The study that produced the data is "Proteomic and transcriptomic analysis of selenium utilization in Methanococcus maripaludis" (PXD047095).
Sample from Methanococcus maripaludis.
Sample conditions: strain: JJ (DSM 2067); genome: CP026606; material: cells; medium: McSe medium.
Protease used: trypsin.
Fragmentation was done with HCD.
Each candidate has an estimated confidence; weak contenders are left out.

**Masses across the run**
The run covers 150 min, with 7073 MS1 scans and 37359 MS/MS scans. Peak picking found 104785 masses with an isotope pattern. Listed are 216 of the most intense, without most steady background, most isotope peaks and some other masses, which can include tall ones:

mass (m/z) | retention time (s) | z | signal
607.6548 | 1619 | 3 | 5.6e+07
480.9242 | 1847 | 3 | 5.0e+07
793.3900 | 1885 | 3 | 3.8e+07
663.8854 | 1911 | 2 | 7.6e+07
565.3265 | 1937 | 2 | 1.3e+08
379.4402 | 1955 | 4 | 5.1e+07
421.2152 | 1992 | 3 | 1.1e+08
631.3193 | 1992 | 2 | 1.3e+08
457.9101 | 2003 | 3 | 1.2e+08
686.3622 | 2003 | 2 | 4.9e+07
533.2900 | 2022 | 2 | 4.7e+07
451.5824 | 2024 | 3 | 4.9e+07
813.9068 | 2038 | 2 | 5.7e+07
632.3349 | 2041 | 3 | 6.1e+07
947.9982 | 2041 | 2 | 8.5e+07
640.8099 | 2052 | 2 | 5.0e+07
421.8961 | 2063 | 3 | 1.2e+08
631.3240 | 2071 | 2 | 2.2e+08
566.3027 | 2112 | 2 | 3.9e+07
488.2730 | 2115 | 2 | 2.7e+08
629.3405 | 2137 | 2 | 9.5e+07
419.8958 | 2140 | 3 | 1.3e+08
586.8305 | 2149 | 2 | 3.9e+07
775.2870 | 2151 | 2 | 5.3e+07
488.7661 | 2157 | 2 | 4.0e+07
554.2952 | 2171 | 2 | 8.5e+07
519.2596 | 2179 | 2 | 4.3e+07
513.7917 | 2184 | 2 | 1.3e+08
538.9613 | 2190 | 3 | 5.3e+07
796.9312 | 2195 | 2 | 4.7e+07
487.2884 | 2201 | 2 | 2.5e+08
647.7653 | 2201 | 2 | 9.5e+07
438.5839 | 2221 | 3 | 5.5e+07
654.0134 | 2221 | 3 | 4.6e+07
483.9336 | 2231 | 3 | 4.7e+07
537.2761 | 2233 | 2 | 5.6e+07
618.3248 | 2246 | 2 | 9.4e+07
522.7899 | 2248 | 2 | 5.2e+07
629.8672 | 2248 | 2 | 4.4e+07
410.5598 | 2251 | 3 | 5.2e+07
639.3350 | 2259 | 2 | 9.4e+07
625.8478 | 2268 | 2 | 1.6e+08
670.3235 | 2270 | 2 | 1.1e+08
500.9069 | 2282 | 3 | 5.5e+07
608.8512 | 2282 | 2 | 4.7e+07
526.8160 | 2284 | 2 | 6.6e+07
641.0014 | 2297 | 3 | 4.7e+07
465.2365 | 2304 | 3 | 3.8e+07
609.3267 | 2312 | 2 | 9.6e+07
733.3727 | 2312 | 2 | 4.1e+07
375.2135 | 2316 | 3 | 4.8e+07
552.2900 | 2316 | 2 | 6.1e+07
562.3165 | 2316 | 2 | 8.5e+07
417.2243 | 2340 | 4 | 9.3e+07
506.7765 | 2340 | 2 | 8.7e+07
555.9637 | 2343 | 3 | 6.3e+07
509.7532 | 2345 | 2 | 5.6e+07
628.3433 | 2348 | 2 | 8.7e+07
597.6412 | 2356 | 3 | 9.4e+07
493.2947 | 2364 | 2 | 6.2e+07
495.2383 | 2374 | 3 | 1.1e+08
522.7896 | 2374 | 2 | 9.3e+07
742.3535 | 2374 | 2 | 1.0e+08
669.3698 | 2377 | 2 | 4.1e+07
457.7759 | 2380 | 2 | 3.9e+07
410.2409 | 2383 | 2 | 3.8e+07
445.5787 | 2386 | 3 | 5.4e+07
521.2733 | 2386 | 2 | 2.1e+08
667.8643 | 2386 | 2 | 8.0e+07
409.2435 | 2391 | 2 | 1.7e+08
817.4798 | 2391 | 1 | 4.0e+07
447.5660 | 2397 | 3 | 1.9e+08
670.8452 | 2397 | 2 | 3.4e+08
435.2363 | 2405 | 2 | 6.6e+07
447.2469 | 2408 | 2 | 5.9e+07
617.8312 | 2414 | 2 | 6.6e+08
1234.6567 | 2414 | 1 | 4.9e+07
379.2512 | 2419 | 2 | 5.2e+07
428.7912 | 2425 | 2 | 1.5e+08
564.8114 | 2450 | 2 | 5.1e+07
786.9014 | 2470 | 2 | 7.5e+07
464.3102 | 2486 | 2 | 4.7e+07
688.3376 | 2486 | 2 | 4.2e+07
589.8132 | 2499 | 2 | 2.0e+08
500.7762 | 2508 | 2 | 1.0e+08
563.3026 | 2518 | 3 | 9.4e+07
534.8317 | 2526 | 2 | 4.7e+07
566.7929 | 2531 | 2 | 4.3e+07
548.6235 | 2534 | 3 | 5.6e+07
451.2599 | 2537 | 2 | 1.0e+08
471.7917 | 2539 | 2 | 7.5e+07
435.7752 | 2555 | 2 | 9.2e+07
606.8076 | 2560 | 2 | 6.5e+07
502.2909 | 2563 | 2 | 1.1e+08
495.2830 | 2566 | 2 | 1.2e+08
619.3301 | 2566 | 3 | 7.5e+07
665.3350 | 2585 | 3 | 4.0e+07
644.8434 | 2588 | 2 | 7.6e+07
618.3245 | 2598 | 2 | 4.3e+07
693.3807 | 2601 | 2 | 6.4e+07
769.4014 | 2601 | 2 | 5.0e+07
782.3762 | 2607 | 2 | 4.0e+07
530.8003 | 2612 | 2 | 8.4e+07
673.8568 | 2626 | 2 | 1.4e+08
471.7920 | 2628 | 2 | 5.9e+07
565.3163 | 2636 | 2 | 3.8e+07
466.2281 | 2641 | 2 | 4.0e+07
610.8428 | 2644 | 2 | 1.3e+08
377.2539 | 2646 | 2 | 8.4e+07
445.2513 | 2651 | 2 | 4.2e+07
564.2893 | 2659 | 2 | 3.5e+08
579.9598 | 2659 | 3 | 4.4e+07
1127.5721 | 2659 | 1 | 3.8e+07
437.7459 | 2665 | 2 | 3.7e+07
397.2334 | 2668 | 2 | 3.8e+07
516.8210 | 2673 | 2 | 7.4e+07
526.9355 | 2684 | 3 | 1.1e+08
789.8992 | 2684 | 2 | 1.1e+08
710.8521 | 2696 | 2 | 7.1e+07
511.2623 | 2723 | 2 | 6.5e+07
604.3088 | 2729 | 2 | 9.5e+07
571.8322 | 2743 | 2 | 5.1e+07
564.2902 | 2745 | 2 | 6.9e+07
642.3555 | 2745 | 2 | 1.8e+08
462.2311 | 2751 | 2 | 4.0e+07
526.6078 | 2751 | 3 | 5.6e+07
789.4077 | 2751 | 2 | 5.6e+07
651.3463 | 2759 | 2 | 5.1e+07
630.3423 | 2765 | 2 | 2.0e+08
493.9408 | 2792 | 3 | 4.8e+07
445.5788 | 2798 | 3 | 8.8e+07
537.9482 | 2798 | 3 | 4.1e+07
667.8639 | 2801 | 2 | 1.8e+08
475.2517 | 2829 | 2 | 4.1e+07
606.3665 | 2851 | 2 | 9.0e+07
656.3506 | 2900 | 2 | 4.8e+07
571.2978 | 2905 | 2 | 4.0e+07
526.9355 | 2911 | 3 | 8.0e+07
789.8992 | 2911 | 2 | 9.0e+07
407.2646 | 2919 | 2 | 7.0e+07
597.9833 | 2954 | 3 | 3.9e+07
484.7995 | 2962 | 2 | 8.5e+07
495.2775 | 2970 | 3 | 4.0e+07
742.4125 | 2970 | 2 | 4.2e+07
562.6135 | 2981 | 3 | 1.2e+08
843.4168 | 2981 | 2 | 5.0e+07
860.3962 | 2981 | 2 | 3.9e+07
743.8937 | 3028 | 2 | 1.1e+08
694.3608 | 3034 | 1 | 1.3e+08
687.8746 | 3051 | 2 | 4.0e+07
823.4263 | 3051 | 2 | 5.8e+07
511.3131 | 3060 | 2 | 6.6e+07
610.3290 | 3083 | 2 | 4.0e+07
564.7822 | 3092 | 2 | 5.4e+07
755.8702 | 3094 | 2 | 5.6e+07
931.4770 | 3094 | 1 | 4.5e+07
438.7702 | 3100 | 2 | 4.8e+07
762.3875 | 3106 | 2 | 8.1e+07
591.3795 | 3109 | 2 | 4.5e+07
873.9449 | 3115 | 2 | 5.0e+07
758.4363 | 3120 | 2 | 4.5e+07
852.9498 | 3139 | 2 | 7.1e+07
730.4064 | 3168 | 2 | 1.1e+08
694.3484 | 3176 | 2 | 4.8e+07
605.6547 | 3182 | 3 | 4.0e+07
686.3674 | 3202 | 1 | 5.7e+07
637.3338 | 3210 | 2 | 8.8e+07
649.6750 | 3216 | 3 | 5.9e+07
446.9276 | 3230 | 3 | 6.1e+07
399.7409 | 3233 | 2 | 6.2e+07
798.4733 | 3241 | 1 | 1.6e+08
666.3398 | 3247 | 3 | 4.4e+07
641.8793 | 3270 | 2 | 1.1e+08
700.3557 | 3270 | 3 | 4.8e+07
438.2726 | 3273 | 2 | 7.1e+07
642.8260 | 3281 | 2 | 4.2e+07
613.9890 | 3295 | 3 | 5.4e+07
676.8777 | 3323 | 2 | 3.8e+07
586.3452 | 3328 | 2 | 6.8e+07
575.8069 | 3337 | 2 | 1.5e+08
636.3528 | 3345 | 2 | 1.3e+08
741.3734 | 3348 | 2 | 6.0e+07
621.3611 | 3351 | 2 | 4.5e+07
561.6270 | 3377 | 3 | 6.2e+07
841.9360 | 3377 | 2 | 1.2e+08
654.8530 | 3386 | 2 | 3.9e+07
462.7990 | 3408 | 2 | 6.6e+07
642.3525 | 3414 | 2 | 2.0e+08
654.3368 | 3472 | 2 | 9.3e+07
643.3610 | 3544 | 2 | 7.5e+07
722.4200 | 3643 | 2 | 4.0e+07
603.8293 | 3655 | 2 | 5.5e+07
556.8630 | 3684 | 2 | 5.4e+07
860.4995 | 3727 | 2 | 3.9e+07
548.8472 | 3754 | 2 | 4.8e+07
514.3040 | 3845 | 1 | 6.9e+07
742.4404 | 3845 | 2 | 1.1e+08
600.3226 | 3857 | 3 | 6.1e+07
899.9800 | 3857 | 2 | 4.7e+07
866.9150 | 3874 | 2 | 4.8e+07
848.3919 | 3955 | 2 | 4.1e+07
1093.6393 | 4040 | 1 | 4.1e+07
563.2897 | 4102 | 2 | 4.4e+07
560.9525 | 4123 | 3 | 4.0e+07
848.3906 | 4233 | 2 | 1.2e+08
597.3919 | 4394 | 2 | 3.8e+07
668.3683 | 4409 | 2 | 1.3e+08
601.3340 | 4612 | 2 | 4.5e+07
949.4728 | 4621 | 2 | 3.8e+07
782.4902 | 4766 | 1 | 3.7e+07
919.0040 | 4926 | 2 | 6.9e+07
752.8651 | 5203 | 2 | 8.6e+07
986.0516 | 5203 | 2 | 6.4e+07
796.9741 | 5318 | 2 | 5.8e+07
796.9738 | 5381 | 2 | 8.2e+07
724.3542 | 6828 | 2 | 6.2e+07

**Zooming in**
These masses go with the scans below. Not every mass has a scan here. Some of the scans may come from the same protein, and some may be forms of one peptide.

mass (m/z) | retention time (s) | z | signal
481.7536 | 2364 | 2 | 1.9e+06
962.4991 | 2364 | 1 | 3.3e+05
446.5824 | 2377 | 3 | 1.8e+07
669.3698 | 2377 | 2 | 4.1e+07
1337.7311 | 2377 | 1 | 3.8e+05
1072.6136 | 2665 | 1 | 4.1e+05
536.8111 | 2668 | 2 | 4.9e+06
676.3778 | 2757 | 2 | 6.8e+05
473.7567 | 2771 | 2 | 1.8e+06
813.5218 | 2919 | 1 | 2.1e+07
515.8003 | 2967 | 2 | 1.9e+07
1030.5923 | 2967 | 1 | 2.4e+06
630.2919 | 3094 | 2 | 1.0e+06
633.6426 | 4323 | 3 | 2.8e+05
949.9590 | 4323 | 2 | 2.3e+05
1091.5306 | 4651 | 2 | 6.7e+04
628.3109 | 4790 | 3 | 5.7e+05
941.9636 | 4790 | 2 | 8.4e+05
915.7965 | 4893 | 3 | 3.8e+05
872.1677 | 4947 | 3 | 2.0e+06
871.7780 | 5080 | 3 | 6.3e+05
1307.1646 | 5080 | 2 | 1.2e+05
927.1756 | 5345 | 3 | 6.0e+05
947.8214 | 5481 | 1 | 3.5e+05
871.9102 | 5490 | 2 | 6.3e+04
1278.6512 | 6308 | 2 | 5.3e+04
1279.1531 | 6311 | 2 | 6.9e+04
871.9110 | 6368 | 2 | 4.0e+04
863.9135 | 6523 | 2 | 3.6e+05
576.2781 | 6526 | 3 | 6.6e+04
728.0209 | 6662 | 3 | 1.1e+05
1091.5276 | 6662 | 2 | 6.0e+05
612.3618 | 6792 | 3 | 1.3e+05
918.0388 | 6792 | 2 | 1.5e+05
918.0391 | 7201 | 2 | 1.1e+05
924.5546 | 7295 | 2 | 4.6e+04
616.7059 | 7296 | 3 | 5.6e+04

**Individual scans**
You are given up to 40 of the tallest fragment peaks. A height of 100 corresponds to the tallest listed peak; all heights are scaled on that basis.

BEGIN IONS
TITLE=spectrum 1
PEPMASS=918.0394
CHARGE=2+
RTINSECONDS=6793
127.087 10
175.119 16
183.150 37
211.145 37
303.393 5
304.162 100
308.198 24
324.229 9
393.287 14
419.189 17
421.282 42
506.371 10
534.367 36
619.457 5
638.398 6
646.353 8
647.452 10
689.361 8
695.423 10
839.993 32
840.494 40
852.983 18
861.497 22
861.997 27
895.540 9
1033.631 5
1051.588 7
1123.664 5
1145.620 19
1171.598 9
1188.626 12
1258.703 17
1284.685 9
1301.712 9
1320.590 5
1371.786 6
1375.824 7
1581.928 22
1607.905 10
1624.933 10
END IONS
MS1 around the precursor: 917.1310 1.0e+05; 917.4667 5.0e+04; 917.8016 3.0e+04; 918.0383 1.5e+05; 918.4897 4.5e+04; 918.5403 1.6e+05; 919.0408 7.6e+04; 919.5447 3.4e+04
Labelled peaks: [(175.119, "y1 +R"), (689.361, "y5"), (1188.626, "y10"), (1301.712, "y11 +L"), (1624.933, "y14 +PLI"), (861.497, "y15^2+ +P"), (211.145, "b2 +IP"), (308.198, "b3 +P"), (421.282, "b4 +L"), (534.367, "b5 +I"), (647.452, "b6 +L"), (1171.598, "y10-17"), (1284.685, "y11-17"), (1607.905, "y14-17"), (852.983, "y15-17^2+"), (183.150, "a2"), (393.287, "a4"), (506.371, "a5"), (619.457, "a6"), (324.229, "internal PLI"), (861.997, "y15^2+ M+1")]
Suggested sequence: IPPLILGTILDKVNE(+43.99)R - fair, 80% / something unlisted - speculative, 20%
Protein: Proteasome-activating nucleotidase (pan, Q6LWR0), if the peptide is right

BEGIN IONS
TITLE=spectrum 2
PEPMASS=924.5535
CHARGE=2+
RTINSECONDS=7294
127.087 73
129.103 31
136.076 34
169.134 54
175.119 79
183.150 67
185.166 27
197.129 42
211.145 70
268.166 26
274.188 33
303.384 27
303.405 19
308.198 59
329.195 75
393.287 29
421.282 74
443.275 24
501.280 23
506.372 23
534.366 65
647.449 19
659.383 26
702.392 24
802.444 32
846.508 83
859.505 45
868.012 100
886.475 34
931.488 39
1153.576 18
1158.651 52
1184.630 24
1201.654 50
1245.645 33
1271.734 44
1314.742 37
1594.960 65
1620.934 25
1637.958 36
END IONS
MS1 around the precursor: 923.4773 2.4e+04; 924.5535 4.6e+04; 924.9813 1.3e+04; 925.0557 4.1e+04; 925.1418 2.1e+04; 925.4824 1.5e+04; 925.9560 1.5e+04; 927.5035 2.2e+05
Labelled peaks: [(175.119, "y1 +R"), (702.392, "y5"), (1201.654, "y10"), (1314.742, "y11 +L"), (1637.958, "y14 +PLI"), (868.012, "y15^2+ +P"), (211.145, "b2 +IP"), (308.198, "b3 +P"), (421.282, "b4 +L"), (534.366, "b5 +I"), (647.449, "b6 +L"), (1184.630, "y10-17"), (1620.934, "y14-17"), (859.505, "y15-17^2+"), (183.150, "a2"), (393.287, "a4"), (506.372, "a5")]
Suggested sequence: IPPLILGTILDKVNE(+57.02)R - speculative, 35% / IPPLILGTILDK(+57.02)VNER - speculative, 35% / something unlisted - speculative, 30%
The fragments leave the site open.
Protein: Proteasome-activating nucleotidase (pan, Q6LWR0), if the peptide is right

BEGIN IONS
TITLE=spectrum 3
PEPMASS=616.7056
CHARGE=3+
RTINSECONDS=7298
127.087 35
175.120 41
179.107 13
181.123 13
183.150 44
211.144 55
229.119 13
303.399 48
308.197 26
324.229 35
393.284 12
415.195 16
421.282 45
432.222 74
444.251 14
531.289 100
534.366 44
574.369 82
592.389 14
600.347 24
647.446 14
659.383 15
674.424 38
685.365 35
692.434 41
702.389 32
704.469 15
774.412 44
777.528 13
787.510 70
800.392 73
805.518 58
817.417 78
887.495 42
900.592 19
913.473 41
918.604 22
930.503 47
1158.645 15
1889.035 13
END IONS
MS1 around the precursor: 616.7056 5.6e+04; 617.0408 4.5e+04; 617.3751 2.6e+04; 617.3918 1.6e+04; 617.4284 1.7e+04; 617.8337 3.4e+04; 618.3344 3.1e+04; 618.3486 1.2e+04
Labelled peaks: [(175.120, "y1 +R"), (702.389, "y5"), (817.417, "y6 +D"), (930.503, "y7 +L"), (211.144, "b2 +PI"), (308.197, "b3 +P"), (421.282, "b4 +L"), (534.366, "b5 +I"), (647.446, "b6 +L"), (704.469, "b7 +G"), (805.518, "b8 +T"), (918.604, "b9 +I"), (685.365, "y5-17"), (800.392, "y6-17"), (913.473, "y7-17"), (787.510, "b8-18"), (900.592, "b9-18"), (183.150, "a2"), (393.284, "a4"), (777.528, "a8"), (229.119, "internal LD"), (324.229, "internal IPL")]
Suggested sequence: PIPLILGTILDK(+57.02)VNER - tentative, 60% / IPPLILGTILDKVNE(+57.02)R - speculative, 5% / IPPLILGTILDK(+57.02)VNER - speculative, 5% / something unlisted - speculative, 30%

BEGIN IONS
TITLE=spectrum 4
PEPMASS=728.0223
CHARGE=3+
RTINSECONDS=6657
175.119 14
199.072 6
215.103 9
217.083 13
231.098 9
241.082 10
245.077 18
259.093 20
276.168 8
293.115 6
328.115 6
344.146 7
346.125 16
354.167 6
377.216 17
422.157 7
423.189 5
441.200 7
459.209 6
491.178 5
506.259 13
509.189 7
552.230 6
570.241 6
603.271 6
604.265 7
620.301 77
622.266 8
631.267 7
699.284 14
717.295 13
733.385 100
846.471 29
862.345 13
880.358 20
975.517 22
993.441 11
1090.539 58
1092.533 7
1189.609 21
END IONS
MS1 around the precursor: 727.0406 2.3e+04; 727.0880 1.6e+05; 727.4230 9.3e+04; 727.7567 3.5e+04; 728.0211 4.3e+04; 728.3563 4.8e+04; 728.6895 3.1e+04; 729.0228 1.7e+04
Labelled peaks: [(175.119, "y1 +R"), (276.168, "y2 +T"), (377.216, "y3 +T"), (506.259, "y4 +E"), (620.301, "y5 +N"), (733.385, "y6 +I"), (846.471, "y7 +I"), (975.517, "y8 +E"), (1090.539, "y9 +D"), (1189.609, "y10 +V"), (259.093, "b2 +EE"), (459.209, "b4 +IS"), (717.295, "b6 +EE"), (880.358, "b7 +Y"), (993.441, "b8 +L"), (603.271, "y5-17"), (241.082, "b2-18"), (354.167, "b3-18"), (441.200, "b4-18"), (570.241, "b5-18"), (699.284, "b6-18"), (862.345, "b7-18"), (231.098, "a2"), (199.072, "internal SE-18"), (215.103, "internal VD"), (217.083, "internal SE"), (245.077, "internal DE"), (293.115, "internal EY"), (328.115, "internal SEE-18"), (344.146, "internal VDE"), (346.125, "internal SEE"), (422.157, "internal EEY"), (509.189, "internal SEEY")]
Suggested sequence: EEISEEYLVDEIINETTR - firm, 99%
Protein: a variant or close relative of DNA-directed RNA polymerase subunit Rpo1C (rpo1C, Q6LXI7)

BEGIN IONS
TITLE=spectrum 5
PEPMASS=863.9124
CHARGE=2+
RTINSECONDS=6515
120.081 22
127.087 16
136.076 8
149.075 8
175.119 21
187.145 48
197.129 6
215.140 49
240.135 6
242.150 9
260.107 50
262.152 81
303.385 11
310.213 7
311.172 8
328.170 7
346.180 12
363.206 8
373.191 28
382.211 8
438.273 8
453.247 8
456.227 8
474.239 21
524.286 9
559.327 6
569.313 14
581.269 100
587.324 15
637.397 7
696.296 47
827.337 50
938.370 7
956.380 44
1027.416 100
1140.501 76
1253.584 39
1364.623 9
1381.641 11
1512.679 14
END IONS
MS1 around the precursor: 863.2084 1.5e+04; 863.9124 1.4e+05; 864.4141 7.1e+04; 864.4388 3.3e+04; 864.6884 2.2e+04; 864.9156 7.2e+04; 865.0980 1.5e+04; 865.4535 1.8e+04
Labelled peaks: [(175.119, "y1 +R"), (262.152, "y2 +S"), (581.269, "y5 +GFD"), (696.296, "y6 +D"), (827.337, "y7 +M"), (956.380, "y8 +E"), (1027.416, "y9 +A"), (1140.501, "y10 +L"), (1253.584, "y11 +L"), (1381.641, "y12 +Q"), (1512.679, "y13 +M"), (215.140, "b2 +TL"), (346.180, "b3 +M"), (474.239, "b4 +Q"), (587.324, "b5 +L"), (938.370, "y8-18"), (1364.623, "y12-17"), (197.129, "b2-18"), (328.170, "b3-18"), (456.227, "b4-18"), (569.313, "b5-18"), (187.145, "a2"), (559.327, "a5"), (242.150, "internal QL"), (260.107, "internal MQ"), (373.191, "internal LMQ"), (120.081, "imm. F")]
Suggested sequence: TLMQLLAEMDGFDSR - firm, 99%
Protein: Proteasome-activating nucleotidase (pan, Q6LWR0)

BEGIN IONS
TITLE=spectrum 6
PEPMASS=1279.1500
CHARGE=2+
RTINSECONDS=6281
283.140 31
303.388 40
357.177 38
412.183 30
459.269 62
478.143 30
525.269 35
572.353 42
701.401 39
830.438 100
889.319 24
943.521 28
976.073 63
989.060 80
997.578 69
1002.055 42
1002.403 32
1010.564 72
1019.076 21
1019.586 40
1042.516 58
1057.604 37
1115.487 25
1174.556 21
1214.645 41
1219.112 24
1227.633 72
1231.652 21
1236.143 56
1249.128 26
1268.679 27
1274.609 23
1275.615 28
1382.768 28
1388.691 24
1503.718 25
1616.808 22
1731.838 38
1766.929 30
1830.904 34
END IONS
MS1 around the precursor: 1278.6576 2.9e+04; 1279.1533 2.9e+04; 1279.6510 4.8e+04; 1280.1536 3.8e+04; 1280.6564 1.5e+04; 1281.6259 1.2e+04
Labelled peaks: [(830.438, "y8"), (1042.516, "y10 +PD"), (1274.609, "y12 +TM"), (357.177, "b3 +INE"), (1275.615, "y12 M+1")]
Suggested sequence: INEIGTVVDLDLTMPDPIAESSAR via the M+1 peak - tentative, 60% / something unlisted - tentative, 40%
Protein: Threonine dehydratase (MMJJ_11280, A0A2L1CAY7), if the peptide is right

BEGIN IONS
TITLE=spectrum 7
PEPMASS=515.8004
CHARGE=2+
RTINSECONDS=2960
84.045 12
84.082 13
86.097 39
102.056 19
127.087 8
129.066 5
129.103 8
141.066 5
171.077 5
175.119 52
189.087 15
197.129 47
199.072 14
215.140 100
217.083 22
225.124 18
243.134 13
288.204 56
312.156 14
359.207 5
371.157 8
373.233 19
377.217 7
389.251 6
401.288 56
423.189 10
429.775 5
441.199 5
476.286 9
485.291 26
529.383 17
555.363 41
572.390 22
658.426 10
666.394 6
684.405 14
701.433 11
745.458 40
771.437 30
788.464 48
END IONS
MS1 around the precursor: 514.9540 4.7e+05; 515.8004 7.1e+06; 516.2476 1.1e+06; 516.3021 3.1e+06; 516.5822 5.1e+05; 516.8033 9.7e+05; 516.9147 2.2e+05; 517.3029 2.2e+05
Labelled peaks: [(175.119, "y1 +R"), (288.204, "y2 +L"), (401.288, "y3 +I"), (572.390, "y4 +K(+43.01)"), (701.433, "y5 +E"), (788.464, "y6 +S"), (243.134, "b2 +EL"), (555.363, "y4-17"), (684.405, "y5-17"), (771.437, "y6-17"), (225.124, "b2-18"), (312.156, "b3-18"), (441.199, "b4-18"), (102.056, "a1"), (215.140, "a2"), (189.087, "internal SE-28"), (199.072, "internal SE-18"), (217.083, "internal SE"), (84.045, "imm. E-18"), (86.097, "imm. L/I")]
Suggested sequence: ELSEK(+43.01)ILR - good, 90%
Protein: DNA-directed RNA polymerase subunit Rpo1C (rpo1C, Q6LXI7)

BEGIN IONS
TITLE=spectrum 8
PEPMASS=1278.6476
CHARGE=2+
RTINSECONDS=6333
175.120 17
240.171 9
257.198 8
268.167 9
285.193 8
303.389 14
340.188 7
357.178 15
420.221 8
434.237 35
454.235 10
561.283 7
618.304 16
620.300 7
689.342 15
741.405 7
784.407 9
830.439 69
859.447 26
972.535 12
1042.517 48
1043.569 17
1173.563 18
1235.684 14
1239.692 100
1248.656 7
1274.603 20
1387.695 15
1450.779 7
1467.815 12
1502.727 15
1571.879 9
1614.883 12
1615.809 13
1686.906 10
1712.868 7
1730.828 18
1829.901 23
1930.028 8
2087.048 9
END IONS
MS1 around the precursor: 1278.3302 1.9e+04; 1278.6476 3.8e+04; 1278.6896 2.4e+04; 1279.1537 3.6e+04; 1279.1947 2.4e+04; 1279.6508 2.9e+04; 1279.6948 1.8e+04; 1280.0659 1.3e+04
Labelled peaks: [(175.120, "y1 +R"), (420.221, "y4 +SSA"), (620.300, "y6 +AE"), (830.439, "y8 +PI"), (1042.517, "y10 +PD"), (1173.563, "y11 +M"), (1274.603, "y12 +T"), (1387.695, "y13 +L"), (1502.727, "y14 +D"), (1615.809, "y15 +L"), (1730.828, "y16 +D"), (1829.901, "y17 +V"), (2087.048, "y20 +GTV"), (357.178, "b3 +INE")]
Suggested sequence: INEIGTVVDLDLTMPDPIAESSAR - firm, 99%
Protein: Threonine dehydratase (MMJJ_11280, A0A2L1CAY7)

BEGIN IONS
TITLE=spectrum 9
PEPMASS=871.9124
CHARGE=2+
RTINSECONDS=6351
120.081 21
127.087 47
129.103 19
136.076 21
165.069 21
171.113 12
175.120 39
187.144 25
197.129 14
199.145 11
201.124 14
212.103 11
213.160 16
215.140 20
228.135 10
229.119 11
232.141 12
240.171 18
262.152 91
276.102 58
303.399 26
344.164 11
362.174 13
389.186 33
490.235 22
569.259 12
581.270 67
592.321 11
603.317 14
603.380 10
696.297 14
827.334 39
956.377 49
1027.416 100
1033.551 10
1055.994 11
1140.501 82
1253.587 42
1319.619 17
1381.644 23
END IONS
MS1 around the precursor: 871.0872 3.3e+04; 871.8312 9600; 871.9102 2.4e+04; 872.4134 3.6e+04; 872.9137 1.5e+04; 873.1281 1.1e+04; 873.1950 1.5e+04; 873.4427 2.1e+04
Relative to scan 5, this peptide measures about 16.00 Da heavier. Recurring here: that scan's y5, y6, y7, y8, y9, y10, y11 and y12. Moved by the same mass: that scan's b3 to 362.174, b4 to 490.235, b5 to 603.317.
Labelled peaks: [(175.120, "y1 +R"), (262.152, "y2 +S"), (581.270, "y5 +GFD"), (696.297, "y6 +D"), (827.334, "y7 +M"), (956.377, "y8 +E"), (1027.416, "y9 +A"), (1140.501, "y10 +L"), (1253.587, "y11 +L"), (1381.644, "y12 +Q"), (215.140, "b2 +TL"), (362.174, "b3 +M(+15.99)"), (490.235, "b4 +Q"), (603.317, "b5 +L"), (197.129, "b2-18"), (344.164, "b3-18"), (187.144, "a2"), (276.102, "internal M(+15.99)Q"), (389.186, "internal LM(+15.99)Q"), (120.081, "imm. F")]
Suggested sequence: TLM(+15.99)QLLAEMDGFDSR - firm, 99%
Protein: Proteasome-activating nucleotidase (pan, Q6LWR0)

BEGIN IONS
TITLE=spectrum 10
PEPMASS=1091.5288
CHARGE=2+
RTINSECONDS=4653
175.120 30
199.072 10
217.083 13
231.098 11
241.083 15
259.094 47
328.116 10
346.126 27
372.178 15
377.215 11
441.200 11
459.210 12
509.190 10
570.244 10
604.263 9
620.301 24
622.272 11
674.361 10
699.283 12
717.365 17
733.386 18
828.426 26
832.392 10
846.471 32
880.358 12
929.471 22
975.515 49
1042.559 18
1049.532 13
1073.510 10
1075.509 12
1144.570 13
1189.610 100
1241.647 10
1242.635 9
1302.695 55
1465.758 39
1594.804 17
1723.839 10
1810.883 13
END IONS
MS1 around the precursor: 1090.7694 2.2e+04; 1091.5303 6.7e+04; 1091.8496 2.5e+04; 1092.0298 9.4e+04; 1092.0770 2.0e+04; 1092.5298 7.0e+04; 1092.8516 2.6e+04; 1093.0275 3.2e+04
The same neutral mass as scan 4, in a different charge state, but 33 min earlier. The peaks in common include that scan's b7, y1, y3, y5, y6, y7, y8 and y10.
Labelled peaks: [(175.120, "y1 +R"), (377.215, "y3 +TT"), (620.301, "y5 +NE"), (733.386, "y6 +I"), (846.471, "y7 +I"), (975.515, "y8 +E"), (1189.610, "y10 +VD"), (1302.695, "y11 +L"), (1465.758, "y12 +Y"), (1594.804, "y13 +E"), (1723.839, "y14 +E"), (1810.883, "y15 +S"), (259.094, "b2 +EE"), (372.178, "b3 +I"), (459.210, "b4 +S"), (880.358, "b7 +EEY"), (1073.510, "y9-17"), (241.083, "b2-18"), (441.200, "b4-18"), (570.244, "b5-18"), (699.283, "b6-18"), (231.098, "a2"), (199.072, "internal SE-18"), (217.083, "internal SE"), (328.116, "internal SEE-18"), (346.126, "internal SEE"), (509.190, "internal SEEY")]
Suggested sequence: EEISEEYLVDEIINETTR - firm, 99%
Protein: a variant or close relative of DNA-directed RNA polymerase subunit Rpo1C (rpo1C, Q6LXI7)

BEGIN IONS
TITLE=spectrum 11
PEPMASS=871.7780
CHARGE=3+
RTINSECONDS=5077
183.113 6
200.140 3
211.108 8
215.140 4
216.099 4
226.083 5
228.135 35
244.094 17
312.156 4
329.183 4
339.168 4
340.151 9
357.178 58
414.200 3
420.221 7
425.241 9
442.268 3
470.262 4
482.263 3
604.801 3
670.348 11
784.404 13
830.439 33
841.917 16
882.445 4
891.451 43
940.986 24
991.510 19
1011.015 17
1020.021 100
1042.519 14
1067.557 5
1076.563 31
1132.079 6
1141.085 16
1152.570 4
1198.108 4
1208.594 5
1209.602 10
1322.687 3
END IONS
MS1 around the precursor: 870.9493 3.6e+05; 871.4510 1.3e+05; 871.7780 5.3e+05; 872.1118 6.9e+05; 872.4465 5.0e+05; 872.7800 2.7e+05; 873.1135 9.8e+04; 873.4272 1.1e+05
Labelled peaks: [(420.221, "y4"), (830.439, "y8"), (1042.519, "y10 +PD"), (228.135, "b2 +IN"), (357.178, "b3 +E"), (470.262, "b4 +I"), (211.108, "b2-17"), (339.168, "b3-18"), (340.151, "b3-17"), (1209.602, "b11-17"), (1322.687, "b12-17"), (200.140, "a2"), (329.183, "a3"), (442.268, "a4"), (414.200, "internal NEIG")]
Suggested sequence: INEIGTVVDLD(+57.02)LTMPDPIAESSAR - speculative, 15% / INEIGTVVD(+57.02)LDLTMPDPIAESSAR - speculative, 15% / INEIGTVVDLDLTM(+57.02)PDPIAESSAR - speculative, 10% / something unlisted - tentative, 60%
The fragments leave the site open.
Protein: Threonine dehydratase (MMJJ_11280, A0A2L1CAY7), if the peptide is right

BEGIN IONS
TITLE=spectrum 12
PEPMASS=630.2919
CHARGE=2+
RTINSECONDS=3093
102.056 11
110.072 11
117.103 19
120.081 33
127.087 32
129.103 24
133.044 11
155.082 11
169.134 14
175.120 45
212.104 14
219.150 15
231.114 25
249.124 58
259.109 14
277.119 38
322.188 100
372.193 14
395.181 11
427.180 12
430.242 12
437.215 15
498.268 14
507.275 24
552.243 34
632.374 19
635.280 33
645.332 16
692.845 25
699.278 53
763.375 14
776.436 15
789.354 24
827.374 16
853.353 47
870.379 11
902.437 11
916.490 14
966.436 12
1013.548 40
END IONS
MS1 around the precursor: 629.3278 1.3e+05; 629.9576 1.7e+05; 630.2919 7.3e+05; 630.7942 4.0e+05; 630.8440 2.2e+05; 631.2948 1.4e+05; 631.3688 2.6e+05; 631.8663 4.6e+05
Labelled peaks: [(175.120, "y1 +R"), (322.188, "y2 +F"), (437.215, "y3 +D"), (552.243, "y4 +D"), (699.278, "y5 +M(+15.99)"), (870.379, "y6 +K(+43.01)"), (277.119, "b2 +EF"), (635.280, "y5-64"), (853.353, "y6-17"), (427.180, "y6-17^2+"), (966.436, "y7-17"), (259.109, "b2-18"), (372.193, "b3-18"), (102.056, "a1"), (249.124, "a2"), (120.081, "imm. F")]
Suggested sequence: EFIK(+43.01)M(+15.99)DDFR - good, 90%
Protein: Proteasome-activating nucleotidase (pan, Q6LWR0)

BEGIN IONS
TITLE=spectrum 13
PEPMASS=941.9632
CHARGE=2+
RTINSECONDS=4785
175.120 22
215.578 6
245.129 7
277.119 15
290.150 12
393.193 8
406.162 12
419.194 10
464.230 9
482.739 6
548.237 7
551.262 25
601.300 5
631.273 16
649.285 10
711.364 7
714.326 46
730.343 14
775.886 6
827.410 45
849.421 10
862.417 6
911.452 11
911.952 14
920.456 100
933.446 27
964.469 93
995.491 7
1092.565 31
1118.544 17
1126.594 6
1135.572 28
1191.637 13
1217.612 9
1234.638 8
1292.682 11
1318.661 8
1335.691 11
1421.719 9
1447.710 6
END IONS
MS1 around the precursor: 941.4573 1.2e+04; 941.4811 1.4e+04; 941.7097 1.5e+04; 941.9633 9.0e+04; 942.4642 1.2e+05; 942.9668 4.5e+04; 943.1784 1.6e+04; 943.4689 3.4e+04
Labelled peaks: [(175.120, "y1 +R"), (393.193, "y3 +SM"), (464.230, "y4 +A"), (551.262, "y5 +S"), (714.326, "y6 +Y"), (827.410, "y7 +L"), (964.469, "y8 +H"), (482.739, "y8^2+"), (1135.572, "y9 +K(+43.01)"), (1234.638, "y10 +V"), (1335.691, "y11 +T"), (290.150, "b3 +AAF"), (419.194, "b4 +E"), (548.237, "b5 +E"), (649.285, "b6 +T"), (1118.544, "y9-17"), (1217.612, "y10-17"), (1318.661, "y11-17"), (1447.710, "y12-17"), (862.417, "y14-17^2+"), (631.273, "b6-18"), (730.343, "b7-18"), (933.446, "precursor-17^2+"), (277.119, "internal FE"), (406.162, "internal FEE")]
Suggested sequence: AAFEETVK(+43.01)HLYSASMR - good, 90%
Protein: DNA-directed RNA polymerase subunit Rpo1C (rpo1C, Q6LXI7)

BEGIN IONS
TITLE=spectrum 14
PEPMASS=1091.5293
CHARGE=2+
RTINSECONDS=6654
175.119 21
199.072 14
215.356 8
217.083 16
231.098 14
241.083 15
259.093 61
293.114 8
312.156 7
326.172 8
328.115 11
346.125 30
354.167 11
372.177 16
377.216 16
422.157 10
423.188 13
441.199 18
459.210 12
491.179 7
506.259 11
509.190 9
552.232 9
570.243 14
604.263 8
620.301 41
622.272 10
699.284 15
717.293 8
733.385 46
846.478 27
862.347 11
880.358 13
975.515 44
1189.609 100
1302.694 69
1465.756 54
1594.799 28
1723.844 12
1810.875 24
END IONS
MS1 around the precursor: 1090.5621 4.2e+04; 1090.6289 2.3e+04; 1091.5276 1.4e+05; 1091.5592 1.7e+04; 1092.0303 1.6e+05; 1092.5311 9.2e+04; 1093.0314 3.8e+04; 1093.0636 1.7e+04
Same precursor as scan 10, but 33 min later. Shared peaks include scan 10's y7, y8, y10, y11, y12, y13, y14 and y15.
Labelled peaks: [(175.119, "y1 +R"), (377.216, "y3 +TT"), (506.259, "y4 +E"), (620.301, "y5 +N"), (733.385, "y6 +I"), (846.478, "y7 +I"), (975.515, "y8 +E"), (1189.609, "y10 +VD"), (1302.694, "y11 +L"), (1465.756, "y12 +Y"), (1594.799, "y13 +E"), (1723.844, "y14 +E"), (1810.875, "y15 +S"), (259.093, "b2 +EE"), (372.177, "b3 +I"), (459.210, "b4 +S"), (717.293, "b6 +EE"), (880.358, "b7 +Y"), (241.083, "b2-18"), (354.167, "b3-18"), (441.199, "b4-18"), (570.243, "b5-18"), (699.284, "b6-18"), (862.347, "b7-18"), (231.098, "a2"), (199.072, "internal SE-18"), (217.083, "internal SE"), (293.114, "internal EY"), (328.115, "internal SEE-18"), (346.125, "internal SEE"), (422.157, "internal EEY"), (509.190, "internal SEEY")]
Suggested sequence: EEISEEYLVDEIINETTR - firm, 99%
Protein: a variant or close relative of DNA-directed RNA polymerase subunit Rpo1C (rpo1C, Q6LXI7)

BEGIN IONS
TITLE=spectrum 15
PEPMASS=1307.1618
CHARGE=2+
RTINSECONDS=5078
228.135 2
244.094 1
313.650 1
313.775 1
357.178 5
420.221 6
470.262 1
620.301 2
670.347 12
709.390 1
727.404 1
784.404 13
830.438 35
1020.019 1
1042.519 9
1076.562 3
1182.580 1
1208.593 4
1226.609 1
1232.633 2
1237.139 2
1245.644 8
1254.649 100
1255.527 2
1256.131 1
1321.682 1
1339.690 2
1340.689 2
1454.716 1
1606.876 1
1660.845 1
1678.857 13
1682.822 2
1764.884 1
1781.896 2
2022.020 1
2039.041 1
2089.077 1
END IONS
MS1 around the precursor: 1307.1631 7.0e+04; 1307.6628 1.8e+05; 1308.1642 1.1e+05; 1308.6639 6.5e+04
Labelled peaks: [(420.221, "y4"), (620.301, "y6 +AE"), (830.438, "y8 +PI"), (1042.519, "y10 +PD"), (228.135, "b2 +IN"), (357.178, "b3 +E"), (470.262, "b4 +I"), (727.404, "b7 +GTV"), (709.390, "b7-18")]
Suggested sequence: INEIGTVVDLD(+57.02)LTMPDPIAESSAR - speculative, 15% / INEIGTVVD(+57.02)LDLTMPDPIAESSAR - speculative, 15% / INEIGTVVDLDLTM(+57.02)PDPIAESSAR - speculative, 10% / something unlisted - tentative, 60%
The fragments leave the site open.
Protein: Threonine dehydratase (MMJJ_11280, A0A2L1CAY7), if the peptide is right

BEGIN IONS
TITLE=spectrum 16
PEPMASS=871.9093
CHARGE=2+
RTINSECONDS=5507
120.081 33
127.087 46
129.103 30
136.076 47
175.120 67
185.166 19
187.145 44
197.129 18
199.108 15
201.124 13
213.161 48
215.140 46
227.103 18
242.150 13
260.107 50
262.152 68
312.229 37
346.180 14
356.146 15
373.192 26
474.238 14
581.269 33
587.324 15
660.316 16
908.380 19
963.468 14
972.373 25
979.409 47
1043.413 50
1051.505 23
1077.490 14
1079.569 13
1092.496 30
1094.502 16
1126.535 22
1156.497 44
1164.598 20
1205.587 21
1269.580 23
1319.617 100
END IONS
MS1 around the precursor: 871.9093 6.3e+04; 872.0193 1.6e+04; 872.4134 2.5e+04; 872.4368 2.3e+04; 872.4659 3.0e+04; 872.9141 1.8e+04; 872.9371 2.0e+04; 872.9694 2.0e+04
Same precursor as scan 9, but 14 min earlier. A modification may sit on another residue here, which would move the fragments between the two sites. Recurring here: scan 9's b2, y1, y2 and y5.
Labelled peaks: [(175.120, "y1 +R"), (262.152, "y2 +S"), (581.269, "y5 +GFD"), (972.373, "y8 +EM(+15.99)D"), (1043.413, "y9 +A"), (1156.497, "y10 +L"), (1269.580, "y11 +L"), (215.140, "b2 +TL"), (346.180, "b3 +M"), (474.238, "b4 +Q"), (587.324, "b5 +L"), (908.380, "y8-64"), (979.409, "y9-64"), (1092.496, "y10-64"), (1205.587, "y11-64"), (197.129, "b2-18"), (187.145, "a2"), (242.150, "internal QL"), (260.107, "internal MQ"), (373.192, "internal LMQ"), (120.081, "imm. F")]
Suggested sequence: TLMQLLAEM(+15.99)DGFDSR - firm, 99%
Protein: Proteasome-activating nucleotidase (pan, Q6LWR0)

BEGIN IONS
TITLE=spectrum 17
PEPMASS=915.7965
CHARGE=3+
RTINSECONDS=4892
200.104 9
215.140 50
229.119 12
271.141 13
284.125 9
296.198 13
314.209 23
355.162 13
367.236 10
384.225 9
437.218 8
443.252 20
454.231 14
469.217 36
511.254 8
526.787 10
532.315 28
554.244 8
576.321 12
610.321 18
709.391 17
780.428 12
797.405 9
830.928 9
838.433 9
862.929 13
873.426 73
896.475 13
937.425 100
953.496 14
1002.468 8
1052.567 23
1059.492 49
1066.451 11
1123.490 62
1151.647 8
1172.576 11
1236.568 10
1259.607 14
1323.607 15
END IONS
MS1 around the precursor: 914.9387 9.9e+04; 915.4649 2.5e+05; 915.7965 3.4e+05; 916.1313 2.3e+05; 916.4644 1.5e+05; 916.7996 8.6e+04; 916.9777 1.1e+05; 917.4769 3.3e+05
Labelled peaks: [(554.244, "y4"), (937.425, "y8"), (469.217, "y8^2+"), (1123.490, "y10 +GE"), (1236.568, "y11 +I"), (1323.607, "y12 +S"), (215.140, "b2 +TL"), (314.209, "b3 +V"), (443.252, "b4 +E"), (797.405, "b8"), (896.475, "b9 +V"), (953.496, "b10 +G"), (1052.567, "b11 +V"), (873.426, "y8-64"), (437.218, "y8-64^2+"), (1002.468, "y9-64"), (1059.492, "y10-64"), (1172.576, "y11-64"), (1259.607, "y12-64"), (296.198, "b3-18"), (200.104, "internal AQ"), (229.119, "internal VE"), (271.141, "internal AAQ"), (284.125, "internal EPG"), (355.162, "internal PGEA"), (454.231, "internal PGEAV"), (511.254, "internal PGEAVG")]
Suggested sequence: TLVEPGEAVGVVAAQSIGEPGTQM(+15.99)TMR via the M+1 peak - tentative, 55% / TLVEPGEAVGVVAAQSIGEPGTQMTM(+15.99)R via the M+1 peak - tentative, 45%
The fragments leave the site open.
Protein: DNA-directed RNA polymerase subunit Rpo1C (rpo1C, Q6LXI7)

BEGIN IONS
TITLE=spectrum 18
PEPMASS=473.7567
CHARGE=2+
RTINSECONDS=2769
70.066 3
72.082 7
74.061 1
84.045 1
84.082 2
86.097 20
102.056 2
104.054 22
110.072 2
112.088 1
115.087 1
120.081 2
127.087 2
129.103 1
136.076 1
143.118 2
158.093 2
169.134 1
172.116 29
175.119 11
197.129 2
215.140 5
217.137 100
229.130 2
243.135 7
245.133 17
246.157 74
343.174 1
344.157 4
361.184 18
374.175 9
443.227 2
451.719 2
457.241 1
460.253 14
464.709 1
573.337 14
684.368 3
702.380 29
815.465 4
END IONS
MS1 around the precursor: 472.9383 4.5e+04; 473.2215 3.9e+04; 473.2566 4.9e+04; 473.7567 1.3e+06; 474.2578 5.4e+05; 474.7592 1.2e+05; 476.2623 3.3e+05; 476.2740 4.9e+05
Labelled peaks: [(175.119, "y1 +R"), (246.157, "y2 +A"), (361.184, "y3 +D"), (460.253, "y4 +V"), (573.337, "y5 +I"), (702.380, "y6 +E"), (815.465, "y7 +I"), (245.133, "b2 +MI"), (374.175, "b3 +E"), (158.093, "y1-17"), (229.130, "y2-17"), (343.174, "y3-18"), (344.157, "y3-17"), (443.227, "y4-17"), (684.368, "y6-18"), (217.137, "a2"), (215.140, "internal IE-28"), (243.135, "internal IE"), (72.082, "imm. V"), (84.045, "imm. E-18"), (86.097, "imm. L/I"), (102.056, "imm. E"), (104.054, "imm. M"), (112.088, "imm. R-17")]
Suggested sequence: MIEIVDAR - firm, 99%
Protein: DNA-directed RNA polymerase subunit Rpo1C (rpo1C, Q6LXI7)

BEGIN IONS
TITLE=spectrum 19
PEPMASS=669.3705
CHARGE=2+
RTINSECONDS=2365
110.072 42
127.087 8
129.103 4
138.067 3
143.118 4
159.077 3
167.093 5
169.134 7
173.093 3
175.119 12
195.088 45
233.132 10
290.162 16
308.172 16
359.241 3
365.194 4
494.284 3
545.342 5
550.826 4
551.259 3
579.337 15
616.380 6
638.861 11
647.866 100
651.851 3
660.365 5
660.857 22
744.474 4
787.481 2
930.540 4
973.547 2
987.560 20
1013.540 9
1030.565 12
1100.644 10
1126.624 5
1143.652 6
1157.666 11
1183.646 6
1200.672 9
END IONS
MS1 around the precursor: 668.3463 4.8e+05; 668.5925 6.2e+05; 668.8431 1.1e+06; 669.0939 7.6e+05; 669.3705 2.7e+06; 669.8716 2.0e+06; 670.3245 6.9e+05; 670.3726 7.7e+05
Labelled peaks: [(175.119, "y1 +R"), (359.241, "y3 +LA"), (545.342, "y5 +SV"), (616.380, "y6 +A"), (787.481, "y7 +K(+43.01)"), (973.547, "y9 +GE"), (1030.565, "y10 +G"), (1143.652, "y11 +I"), (1200.672, "y12 +G"), (195.088, "b2 +HG"), (308.172, "b3 +I"), (365.194, "b4 +G"), (551.259, "b6 +GE"), (1013.540, "y10-17"), (1126.624, "y11-17"), (1183.646, "y12-17"), (290.162, "b3-18"), (167.093, "a2"), (660.365, "precursor-18^2+"), (660.857, "precursor-17^2+"), (159.077, "internal AS"), (110.072, "imm. H")]
Suggested sequence: HGIGGEK(+43.01)ASVLAR - good, 90%
Protein: DNA-directed RNA polymerase subunit Rpo1C (rpo1C, Q6LXI7)

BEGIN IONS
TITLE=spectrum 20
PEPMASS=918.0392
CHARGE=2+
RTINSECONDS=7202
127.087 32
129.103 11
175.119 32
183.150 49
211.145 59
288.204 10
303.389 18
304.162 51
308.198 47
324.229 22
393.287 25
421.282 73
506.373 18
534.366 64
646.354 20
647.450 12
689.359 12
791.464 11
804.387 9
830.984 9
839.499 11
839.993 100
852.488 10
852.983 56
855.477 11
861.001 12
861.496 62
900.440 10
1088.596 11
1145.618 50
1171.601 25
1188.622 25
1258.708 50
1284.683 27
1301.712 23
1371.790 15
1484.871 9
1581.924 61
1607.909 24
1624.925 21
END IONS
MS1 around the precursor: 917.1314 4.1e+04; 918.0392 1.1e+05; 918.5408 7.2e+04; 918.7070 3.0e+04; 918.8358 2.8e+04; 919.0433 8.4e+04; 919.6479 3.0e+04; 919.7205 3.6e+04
Labelled peaks: [(175.119, "y1 +R"), (689.359, "y5"), (804.387, "y6 +D"), (1188.622, "y10"), (1301.712, "y11 +L"), (1624.925, "y14 +PLI"), (861.496, "y15^2+ +P"), (211.145, "b2 +IP"), (308.198, "b3 +P"), (421.282, "b4 +L"), (534.366, "b5 +I"), (647.450, "b6 +L"), (830.984, "b15^2+"), (900.440, "y7-17"), (1171.601, "y10-17"), (1284.683, "y11-17"), (1607.909, "y14-17"), (852.488, "y15-18^2+"), (852.983, "y15-17^2+"), (183.150, "a2"), (393.287, "a4"), (506.373, "a5"), (324.229, "internal PLI")]
Suggested sequence: IPPLILGTILDKVNE(+43.99)R - fair, 80% / something unlisted - speculative, 20%
Protein: Proteasome-activating nucleotidase (pan, Q6LWR0), if the peptide is right

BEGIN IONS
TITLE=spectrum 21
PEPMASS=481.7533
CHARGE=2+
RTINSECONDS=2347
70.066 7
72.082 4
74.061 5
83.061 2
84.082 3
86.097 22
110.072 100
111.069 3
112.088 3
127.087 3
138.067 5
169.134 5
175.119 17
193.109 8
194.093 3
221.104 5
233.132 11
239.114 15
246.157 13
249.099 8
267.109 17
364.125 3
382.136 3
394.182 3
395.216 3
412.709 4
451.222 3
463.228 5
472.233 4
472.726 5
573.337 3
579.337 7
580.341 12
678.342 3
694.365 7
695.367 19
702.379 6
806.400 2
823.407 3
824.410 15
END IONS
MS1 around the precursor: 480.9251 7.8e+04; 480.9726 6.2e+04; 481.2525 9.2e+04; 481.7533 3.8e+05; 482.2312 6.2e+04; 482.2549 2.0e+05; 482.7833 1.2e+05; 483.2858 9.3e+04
Relative to scan 18, this peptide measures about 15.99 Da heavier. Recurring here: scan 18's y1, y2, y5 and y6.
Labelled peaks: [(175.119, "y1 +R"), (246.157, "y2 +A"), (573.337, "y5 +IVD"), (702.379, "y6 +E"), (233.132, "a2"), (72.082, "imm. V"), (86.097, "imm. L/I"), (112.088, "imm. R-17")]
Suggested sequence: M(+15.99)IEIVDAR - firm, 99%
Protein: DNA-directed RNA polymerase subunit Rpo1C (rpo1C, Q6LXI7)

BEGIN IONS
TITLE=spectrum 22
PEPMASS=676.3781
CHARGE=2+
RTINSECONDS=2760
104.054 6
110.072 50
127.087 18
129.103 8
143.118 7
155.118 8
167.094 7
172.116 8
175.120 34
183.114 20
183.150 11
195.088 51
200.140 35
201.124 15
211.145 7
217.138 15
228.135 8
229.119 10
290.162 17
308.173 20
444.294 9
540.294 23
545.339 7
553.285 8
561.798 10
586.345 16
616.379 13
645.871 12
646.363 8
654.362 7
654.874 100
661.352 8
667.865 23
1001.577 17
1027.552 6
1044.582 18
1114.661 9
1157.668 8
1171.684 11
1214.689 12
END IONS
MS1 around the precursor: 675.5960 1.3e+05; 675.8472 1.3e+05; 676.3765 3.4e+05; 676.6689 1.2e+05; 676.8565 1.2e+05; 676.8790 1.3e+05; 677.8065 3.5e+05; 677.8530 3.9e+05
Labelled peaks: [(175.120, "y1 +R"), (545.339, "y5"), (616.379, "y6 +A"), (1044.582, "y10"), (1157.668, "y11 +I"), (1214.689, "y12 +G"), (195.088, "b2 +HG"), (308.173, "b3 +I"), (1027.552, "y10-17"), (290.162, "b3-18"), (167.094, "a2"), (667.865, "precursor-17^2+"), (228.135, "internal GIG"), (110.072, "imm. H")]
Suggested sequence: HGIGGE(+57.02)KASVLAR - tentative, 40% / HGIGGEK(+57.02)ASVLAR - speculative, 35% / something unlisted - speculative, 25%
The fragments leave the site open.
Protein: DNA-directed RNA polymerase subunit Rpo1C (rpo1C, Q6LXI7), if the peptide is right

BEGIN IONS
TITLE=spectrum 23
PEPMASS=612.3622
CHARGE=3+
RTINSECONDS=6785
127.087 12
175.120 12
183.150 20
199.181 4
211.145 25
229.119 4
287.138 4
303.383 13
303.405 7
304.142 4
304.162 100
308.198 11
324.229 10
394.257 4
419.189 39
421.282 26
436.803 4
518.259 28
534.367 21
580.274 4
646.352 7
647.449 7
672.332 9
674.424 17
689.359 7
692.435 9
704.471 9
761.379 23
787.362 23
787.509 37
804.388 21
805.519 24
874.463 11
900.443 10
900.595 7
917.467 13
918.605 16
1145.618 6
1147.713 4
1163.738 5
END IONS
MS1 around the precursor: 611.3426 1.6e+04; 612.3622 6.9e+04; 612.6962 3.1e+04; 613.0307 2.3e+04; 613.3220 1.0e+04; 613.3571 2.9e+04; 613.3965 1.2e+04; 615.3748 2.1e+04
Labelled peaks: -
Suggested sequence: unassigned

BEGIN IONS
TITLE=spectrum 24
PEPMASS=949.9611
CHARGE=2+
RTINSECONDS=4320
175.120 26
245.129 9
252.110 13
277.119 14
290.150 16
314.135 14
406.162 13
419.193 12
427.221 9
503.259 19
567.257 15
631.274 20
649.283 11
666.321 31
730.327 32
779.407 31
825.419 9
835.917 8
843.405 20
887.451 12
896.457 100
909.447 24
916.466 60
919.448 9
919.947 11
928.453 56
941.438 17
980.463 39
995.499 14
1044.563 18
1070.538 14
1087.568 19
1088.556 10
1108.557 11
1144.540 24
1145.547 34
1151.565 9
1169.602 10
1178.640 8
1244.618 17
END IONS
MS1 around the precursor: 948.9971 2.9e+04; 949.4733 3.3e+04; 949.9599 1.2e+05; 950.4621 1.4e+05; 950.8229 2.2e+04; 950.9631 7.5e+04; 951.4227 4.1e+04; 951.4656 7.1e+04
Compared with scan 13, the neutral mass is about 16.00 Da heavier. The peaks in common include scan 13's b3, b4, b6 and y1. Shifted by that mass: that scan's y5 to 567.257, y6 to 730.327, y7 to 843.405, y8 to 980.463, y9 to 1151.565.
Labelled peaks: [(175.120, "y1 +R"), (567.257, "y5"), (730.327, "y6 +Y"), (843.405, "y7 +L"), (980.463, "y8 +H"), (1151.565, "y9 +K(+43.01)"), (290.150, "b3 +AAF"), (419.193, "b4 +E"), (649.283, "b6 +ET"), (919.448, "b8 +VK(+43.01)"), (1169.602, "b10 +HL"), (503.259, "y5-64"), (666.321, "y6-64"), (779.407, "y7-64"), (916.466, "y8-64"), (1087.568, "y9-64"), (631.274, "b6-18"), (941.438, "precursor-17^2+"), (406.162, "internal FEE")]
Suggested sequence: AAFEETVK(+43.01)HLYSASM(+15.99)R - good, 90%
Protein: DNA-directed RNA polymerase subunit Rpo1C (rpo1C, Q6LXI7)

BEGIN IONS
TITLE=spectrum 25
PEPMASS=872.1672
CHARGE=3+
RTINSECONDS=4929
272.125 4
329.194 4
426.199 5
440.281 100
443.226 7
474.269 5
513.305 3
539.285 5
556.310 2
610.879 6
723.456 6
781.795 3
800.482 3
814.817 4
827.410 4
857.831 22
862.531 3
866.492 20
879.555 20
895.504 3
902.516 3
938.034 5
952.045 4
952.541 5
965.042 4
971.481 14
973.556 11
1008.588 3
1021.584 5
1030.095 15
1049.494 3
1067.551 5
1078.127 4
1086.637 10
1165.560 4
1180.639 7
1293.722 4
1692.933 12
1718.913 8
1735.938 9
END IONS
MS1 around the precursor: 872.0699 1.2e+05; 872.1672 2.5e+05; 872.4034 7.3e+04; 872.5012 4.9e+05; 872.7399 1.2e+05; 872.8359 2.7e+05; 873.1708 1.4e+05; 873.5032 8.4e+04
Labelled peaks: [(329.194, "y3 +PGR"), (879.555, "y8"), (440.281, "y8^2+"), (610.879, "y11^2+ +ILD"), (902.516, "y16^2+"), (938.034, "y17^2+ +A"), (973.556, "y18^2+ +A"), (1030.095, "y19^2+ +I"), (1086.637, "y20^2+ +I"), (781.795, "y21^3+ +K(+43.01)"), (814.817, "y22^3+ +V"), (272.125, "b3 +GDV"), (443.226, "b4 +K(+43.01)"), (556.310, "b5 +I"), (1735.938, "b16"), (862.531, "y8-17"), (965.042, "y18-17^2+"), (1021.584, "y19-17^2+"), (1078.127, "y20-17^2+"), (426.199, "b4-17"), (539.285, "b5-17"), (1718.913, "b16-17"), (866.492, "precursor-17^3+")]
Suggested sequence: GDVK(+43.01)IIAATNRPDILDPAILRPGR - tentative, 40% / something unlisted - tentative, 60%
Protein: Proteasome-activating nucleotidase (pan, Q6LWR0), if the peptide is right

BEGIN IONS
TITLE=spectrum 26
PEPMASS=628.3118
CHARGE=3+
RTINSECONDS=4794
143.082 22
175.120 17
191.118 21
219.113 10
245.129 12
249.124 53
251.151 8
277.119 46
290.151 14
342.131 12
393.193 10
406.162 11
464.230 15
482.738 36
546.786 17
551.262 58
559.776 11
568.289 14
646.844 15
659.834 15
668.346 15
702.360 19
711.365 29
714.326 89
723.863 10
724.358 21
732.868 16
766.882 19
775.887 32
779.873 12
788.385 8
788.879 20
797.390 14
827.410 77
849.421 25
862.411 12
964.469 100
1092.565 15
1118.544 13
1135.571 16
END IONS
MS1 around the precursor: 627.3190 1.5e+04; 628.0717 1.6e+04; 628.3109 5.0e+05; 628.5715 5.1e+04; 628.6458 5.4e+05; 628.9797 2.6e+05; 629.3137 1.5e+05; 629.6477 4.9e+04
Same neutral mass as scan 13, in a different charge state and at about the same time. Shared peaks include that scan's y3, y4, y5, y6, y7, y8, y8^2+ and y9.
Labelled peaks: [(175.120, "y1 +R"), (393.193, "y3 +SM"), (464.230, "y4 +A"), (551.262, "y5 +S"), (714.326, "y6 +Y"), (827.410, "y7 +L"), (964.469, "y8 +H"), (482.738, "y8^2+"), (1135.571, "y9 +K(+43.01)"), (568.289, "y9^2+"), (668.346, "y11^2+ +TV"), (732.868, "y12^2+ +E"), (797.390, "y13^2+ +E"), (143.082, "b2 +AA"), (290.151, "b3 +F"), (1118.544, "y9-17"), (559.776, "y9-17^2+"), (659.834, "y11-17^2+"), (723.863, "y12-18^2+"), (724.358, "y12-17^2+"), (788.385, "y13-18^2+"), (788.879, "y13-17^2+"), (862.411, "y14-17^2+"), (191.118, "internal AF-28"), (219.113, "internal AF"), (249.124, "internal FE-28"), (251.151, "internal HL"), (277.119, "internal FE"), (406.162, "internal FEE")]
Suggested sequence: AAFEETVK(+43.01)HLYSASMR - good, 85% / something unlisted - speculative, 15%
Protein: DNA-directed RNA polymerase subunit Rpo1C (rpo1C, Q6LXI7)

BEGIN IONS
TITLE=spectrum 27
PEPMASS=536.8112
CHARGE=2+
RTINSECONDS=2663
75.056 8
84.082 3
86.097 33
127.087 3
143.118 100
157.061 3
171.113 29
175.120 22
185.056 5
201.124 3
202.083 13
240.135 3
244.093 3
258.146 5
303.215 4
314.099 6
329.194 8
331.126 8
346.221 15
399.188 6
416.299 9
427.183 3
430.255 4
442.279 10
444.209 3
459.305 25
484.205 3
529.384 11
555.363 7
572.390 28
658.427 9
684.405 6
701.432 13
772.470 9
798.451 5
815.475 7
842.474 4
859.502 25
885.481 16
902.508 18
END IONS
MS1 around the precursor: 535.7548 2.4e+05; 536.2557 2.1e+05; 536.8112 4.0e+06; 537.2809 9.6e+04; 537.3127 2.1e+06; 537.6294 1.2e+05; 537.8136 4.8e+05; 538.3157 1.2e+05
Labelled peaks: [(175.120, "y1 +R"), (346.221, "y2 +K(+43.01)"), (459.305, "y3 +L"), (572.390, "y4 +I"), (701.432, "y5 +E"), (815.475, "y6 +N"), (258.146, "b2 +KE"), (329.194, "y2-17"), (442.279, "y3-17"), (555.363, "y4-17"), (684.405, "y5-17"), (798.451, "y6-17"), (240.135, "b2-18"), (484.205, "b4-17"), (84.082, "imm. K-17"), (86.097, "imm. L/I")]
Suggested sequence: KENEILK(+43.01)R - good, 90%
Protein: Proteasome-activating nucleotidase (pan, Q6LWR0)

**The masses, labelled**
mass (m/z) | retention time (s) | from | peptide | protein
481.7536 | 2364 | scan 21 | M(+15.99)IEIVDAR | rpo1C
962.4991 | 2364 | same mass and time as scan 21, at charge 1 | M(+15.99)IEIVDAR | rpo1C
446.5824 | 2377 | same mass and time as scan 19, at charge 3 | HGIGGEK(+43.01)ASVLAR | rpo1C
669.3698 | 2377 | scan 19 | HGIGGEK(+43.01)ASVLAR | rpo1C
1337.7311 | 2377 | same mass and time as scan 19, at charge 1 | HGIGGEK(+43.01)ASVLAR | rpo1C
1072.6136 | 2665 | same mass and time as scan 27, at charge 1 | KENEILK(+43.01)R | pan
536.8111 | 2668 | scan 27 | KENEILK(+43.01)R | pan
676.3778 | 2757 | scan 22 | HGIGGE(+57.02)KASVLAR (only a guess) | rpo1C, if the peptide is right
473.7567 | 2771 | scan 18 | MIEIVDAR | rpo1C
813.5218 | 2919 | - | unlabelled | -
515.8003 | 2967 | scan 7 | ELSEK(+43.01)ILR | rpo1C
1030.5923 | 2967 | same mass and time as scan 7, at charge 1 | ELSEK(+43.01)ILR | rpo1C
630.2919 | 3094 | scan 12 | EFIK(+43.01)M(+15.99)DDFR | pan
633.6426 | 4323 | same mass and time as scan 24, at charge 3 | AAFEETVK(+43.01)HLYSASM(+15.99)R | rpo1C
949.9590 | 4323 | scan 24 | AAFEETVK(+43.01)HLYSASM(+15.99)R | rpo1C
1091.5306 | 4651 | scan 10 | EEISEEYLVDEIINETTR | a variant or close relative of rpo1C
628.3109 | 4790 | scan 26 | AAFEETVK(+43.01)HLYSASMR | rpo1C
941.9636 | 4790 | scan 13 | AAFEETVK(+43.01)HLYSASMR | rpo1C
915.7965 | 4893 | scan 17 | TLVEPGEAVGVVAAQSIGEPGTQM(+15.99)TMR via the M+1 peak (site uncertain) | rpo1C
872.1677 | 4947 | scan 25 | GDVK(+43.01)IIAATNRPDILDPAILRPGR (only a guess) | pan, if the peptide is right
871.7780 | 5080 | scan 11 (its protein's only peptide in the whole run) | INEIGTVVDLD(+57.02)LTMPDPIAESSAR (only a guess) | Threonine dehydratase (A0A2L1CAY7), if the peptide is right (rests on one peptide)
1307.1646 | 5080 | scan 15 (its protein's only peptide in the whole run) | INEIGTVVDLD(+57.02)LTMPDPIAESSAR (only a guess) | Threonine dehydratase (A0A2L1CAY7), if the peptide is right (rests on one peptide)
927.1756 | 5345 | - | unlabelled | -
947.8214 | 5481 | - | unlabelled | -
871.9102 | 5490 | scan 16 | TLMQLLAEM(+15.99)DGFDSR | pan
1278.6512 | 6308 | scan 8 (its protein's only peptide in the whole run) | INEIGTVVDLDLTMPDPIAESSAR | Threonine dehydratase (A0A2L1CAY7) (rests on one peptide)
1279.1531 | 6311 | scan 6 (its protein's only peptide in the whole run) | INEIGTVVDLDLTMPDPIAESSAR via the M+1 peak (uncertain) | Threonine dehydratase (A0A2L1CAY7), if the peptide is right (rests on one peptide)
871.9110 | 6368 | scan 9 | TLM(+15.99)QLLAEMDGFDSR | pan
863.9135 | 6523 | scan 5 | TLMQLLAEMDGFDSR | pan
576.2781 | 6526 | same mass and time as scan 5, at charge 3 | TLMQLLAEMDGFDSR | pan
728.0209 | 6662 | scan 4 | EEISEEYLVDEIINETTR | a variant or close relative of rpo1C
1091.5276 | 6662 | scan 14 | EEISEEYLVDEIINETTR | a variant or close relative of rpo1C
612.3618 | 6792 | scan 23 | unlabelled | -
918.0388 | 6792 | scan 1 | IPPLILGTILDKVNE(+43.99)R (uncertain) | pan, if the peptide is right
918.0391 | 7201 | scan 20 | IPPLILGTILDKVNE(+43.99)R (uncertain) | pan, if the peptide is right
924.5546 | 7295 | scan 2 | IPPLILGTILDKVNE(+57.02)R (only a guess) | pan, if the peptide is right
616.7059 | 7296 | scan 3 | PIPLILGTILDK(+57.02)VNER (uncertain) | -

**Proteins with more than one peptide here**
- Scans 4, 7, 10, 13, 14, 17, 18, 19, 21, 24 and 26: 6 peptides of DNA-directed RNA polymerase subunit Rpo1C (rpo1C, Q6LXI7) or of its close relatives. Scan 22 may belong here too.
- Scans 5, 9, 12, 16 and 27: 3 peptides of Proteasome-activating nucleotidase (pan, Q6LWR0). These scans cover residues 53-60, 271-285 and 374-382 of its 407 residues. Scans 1, 2, 20 and 25 may belong here too.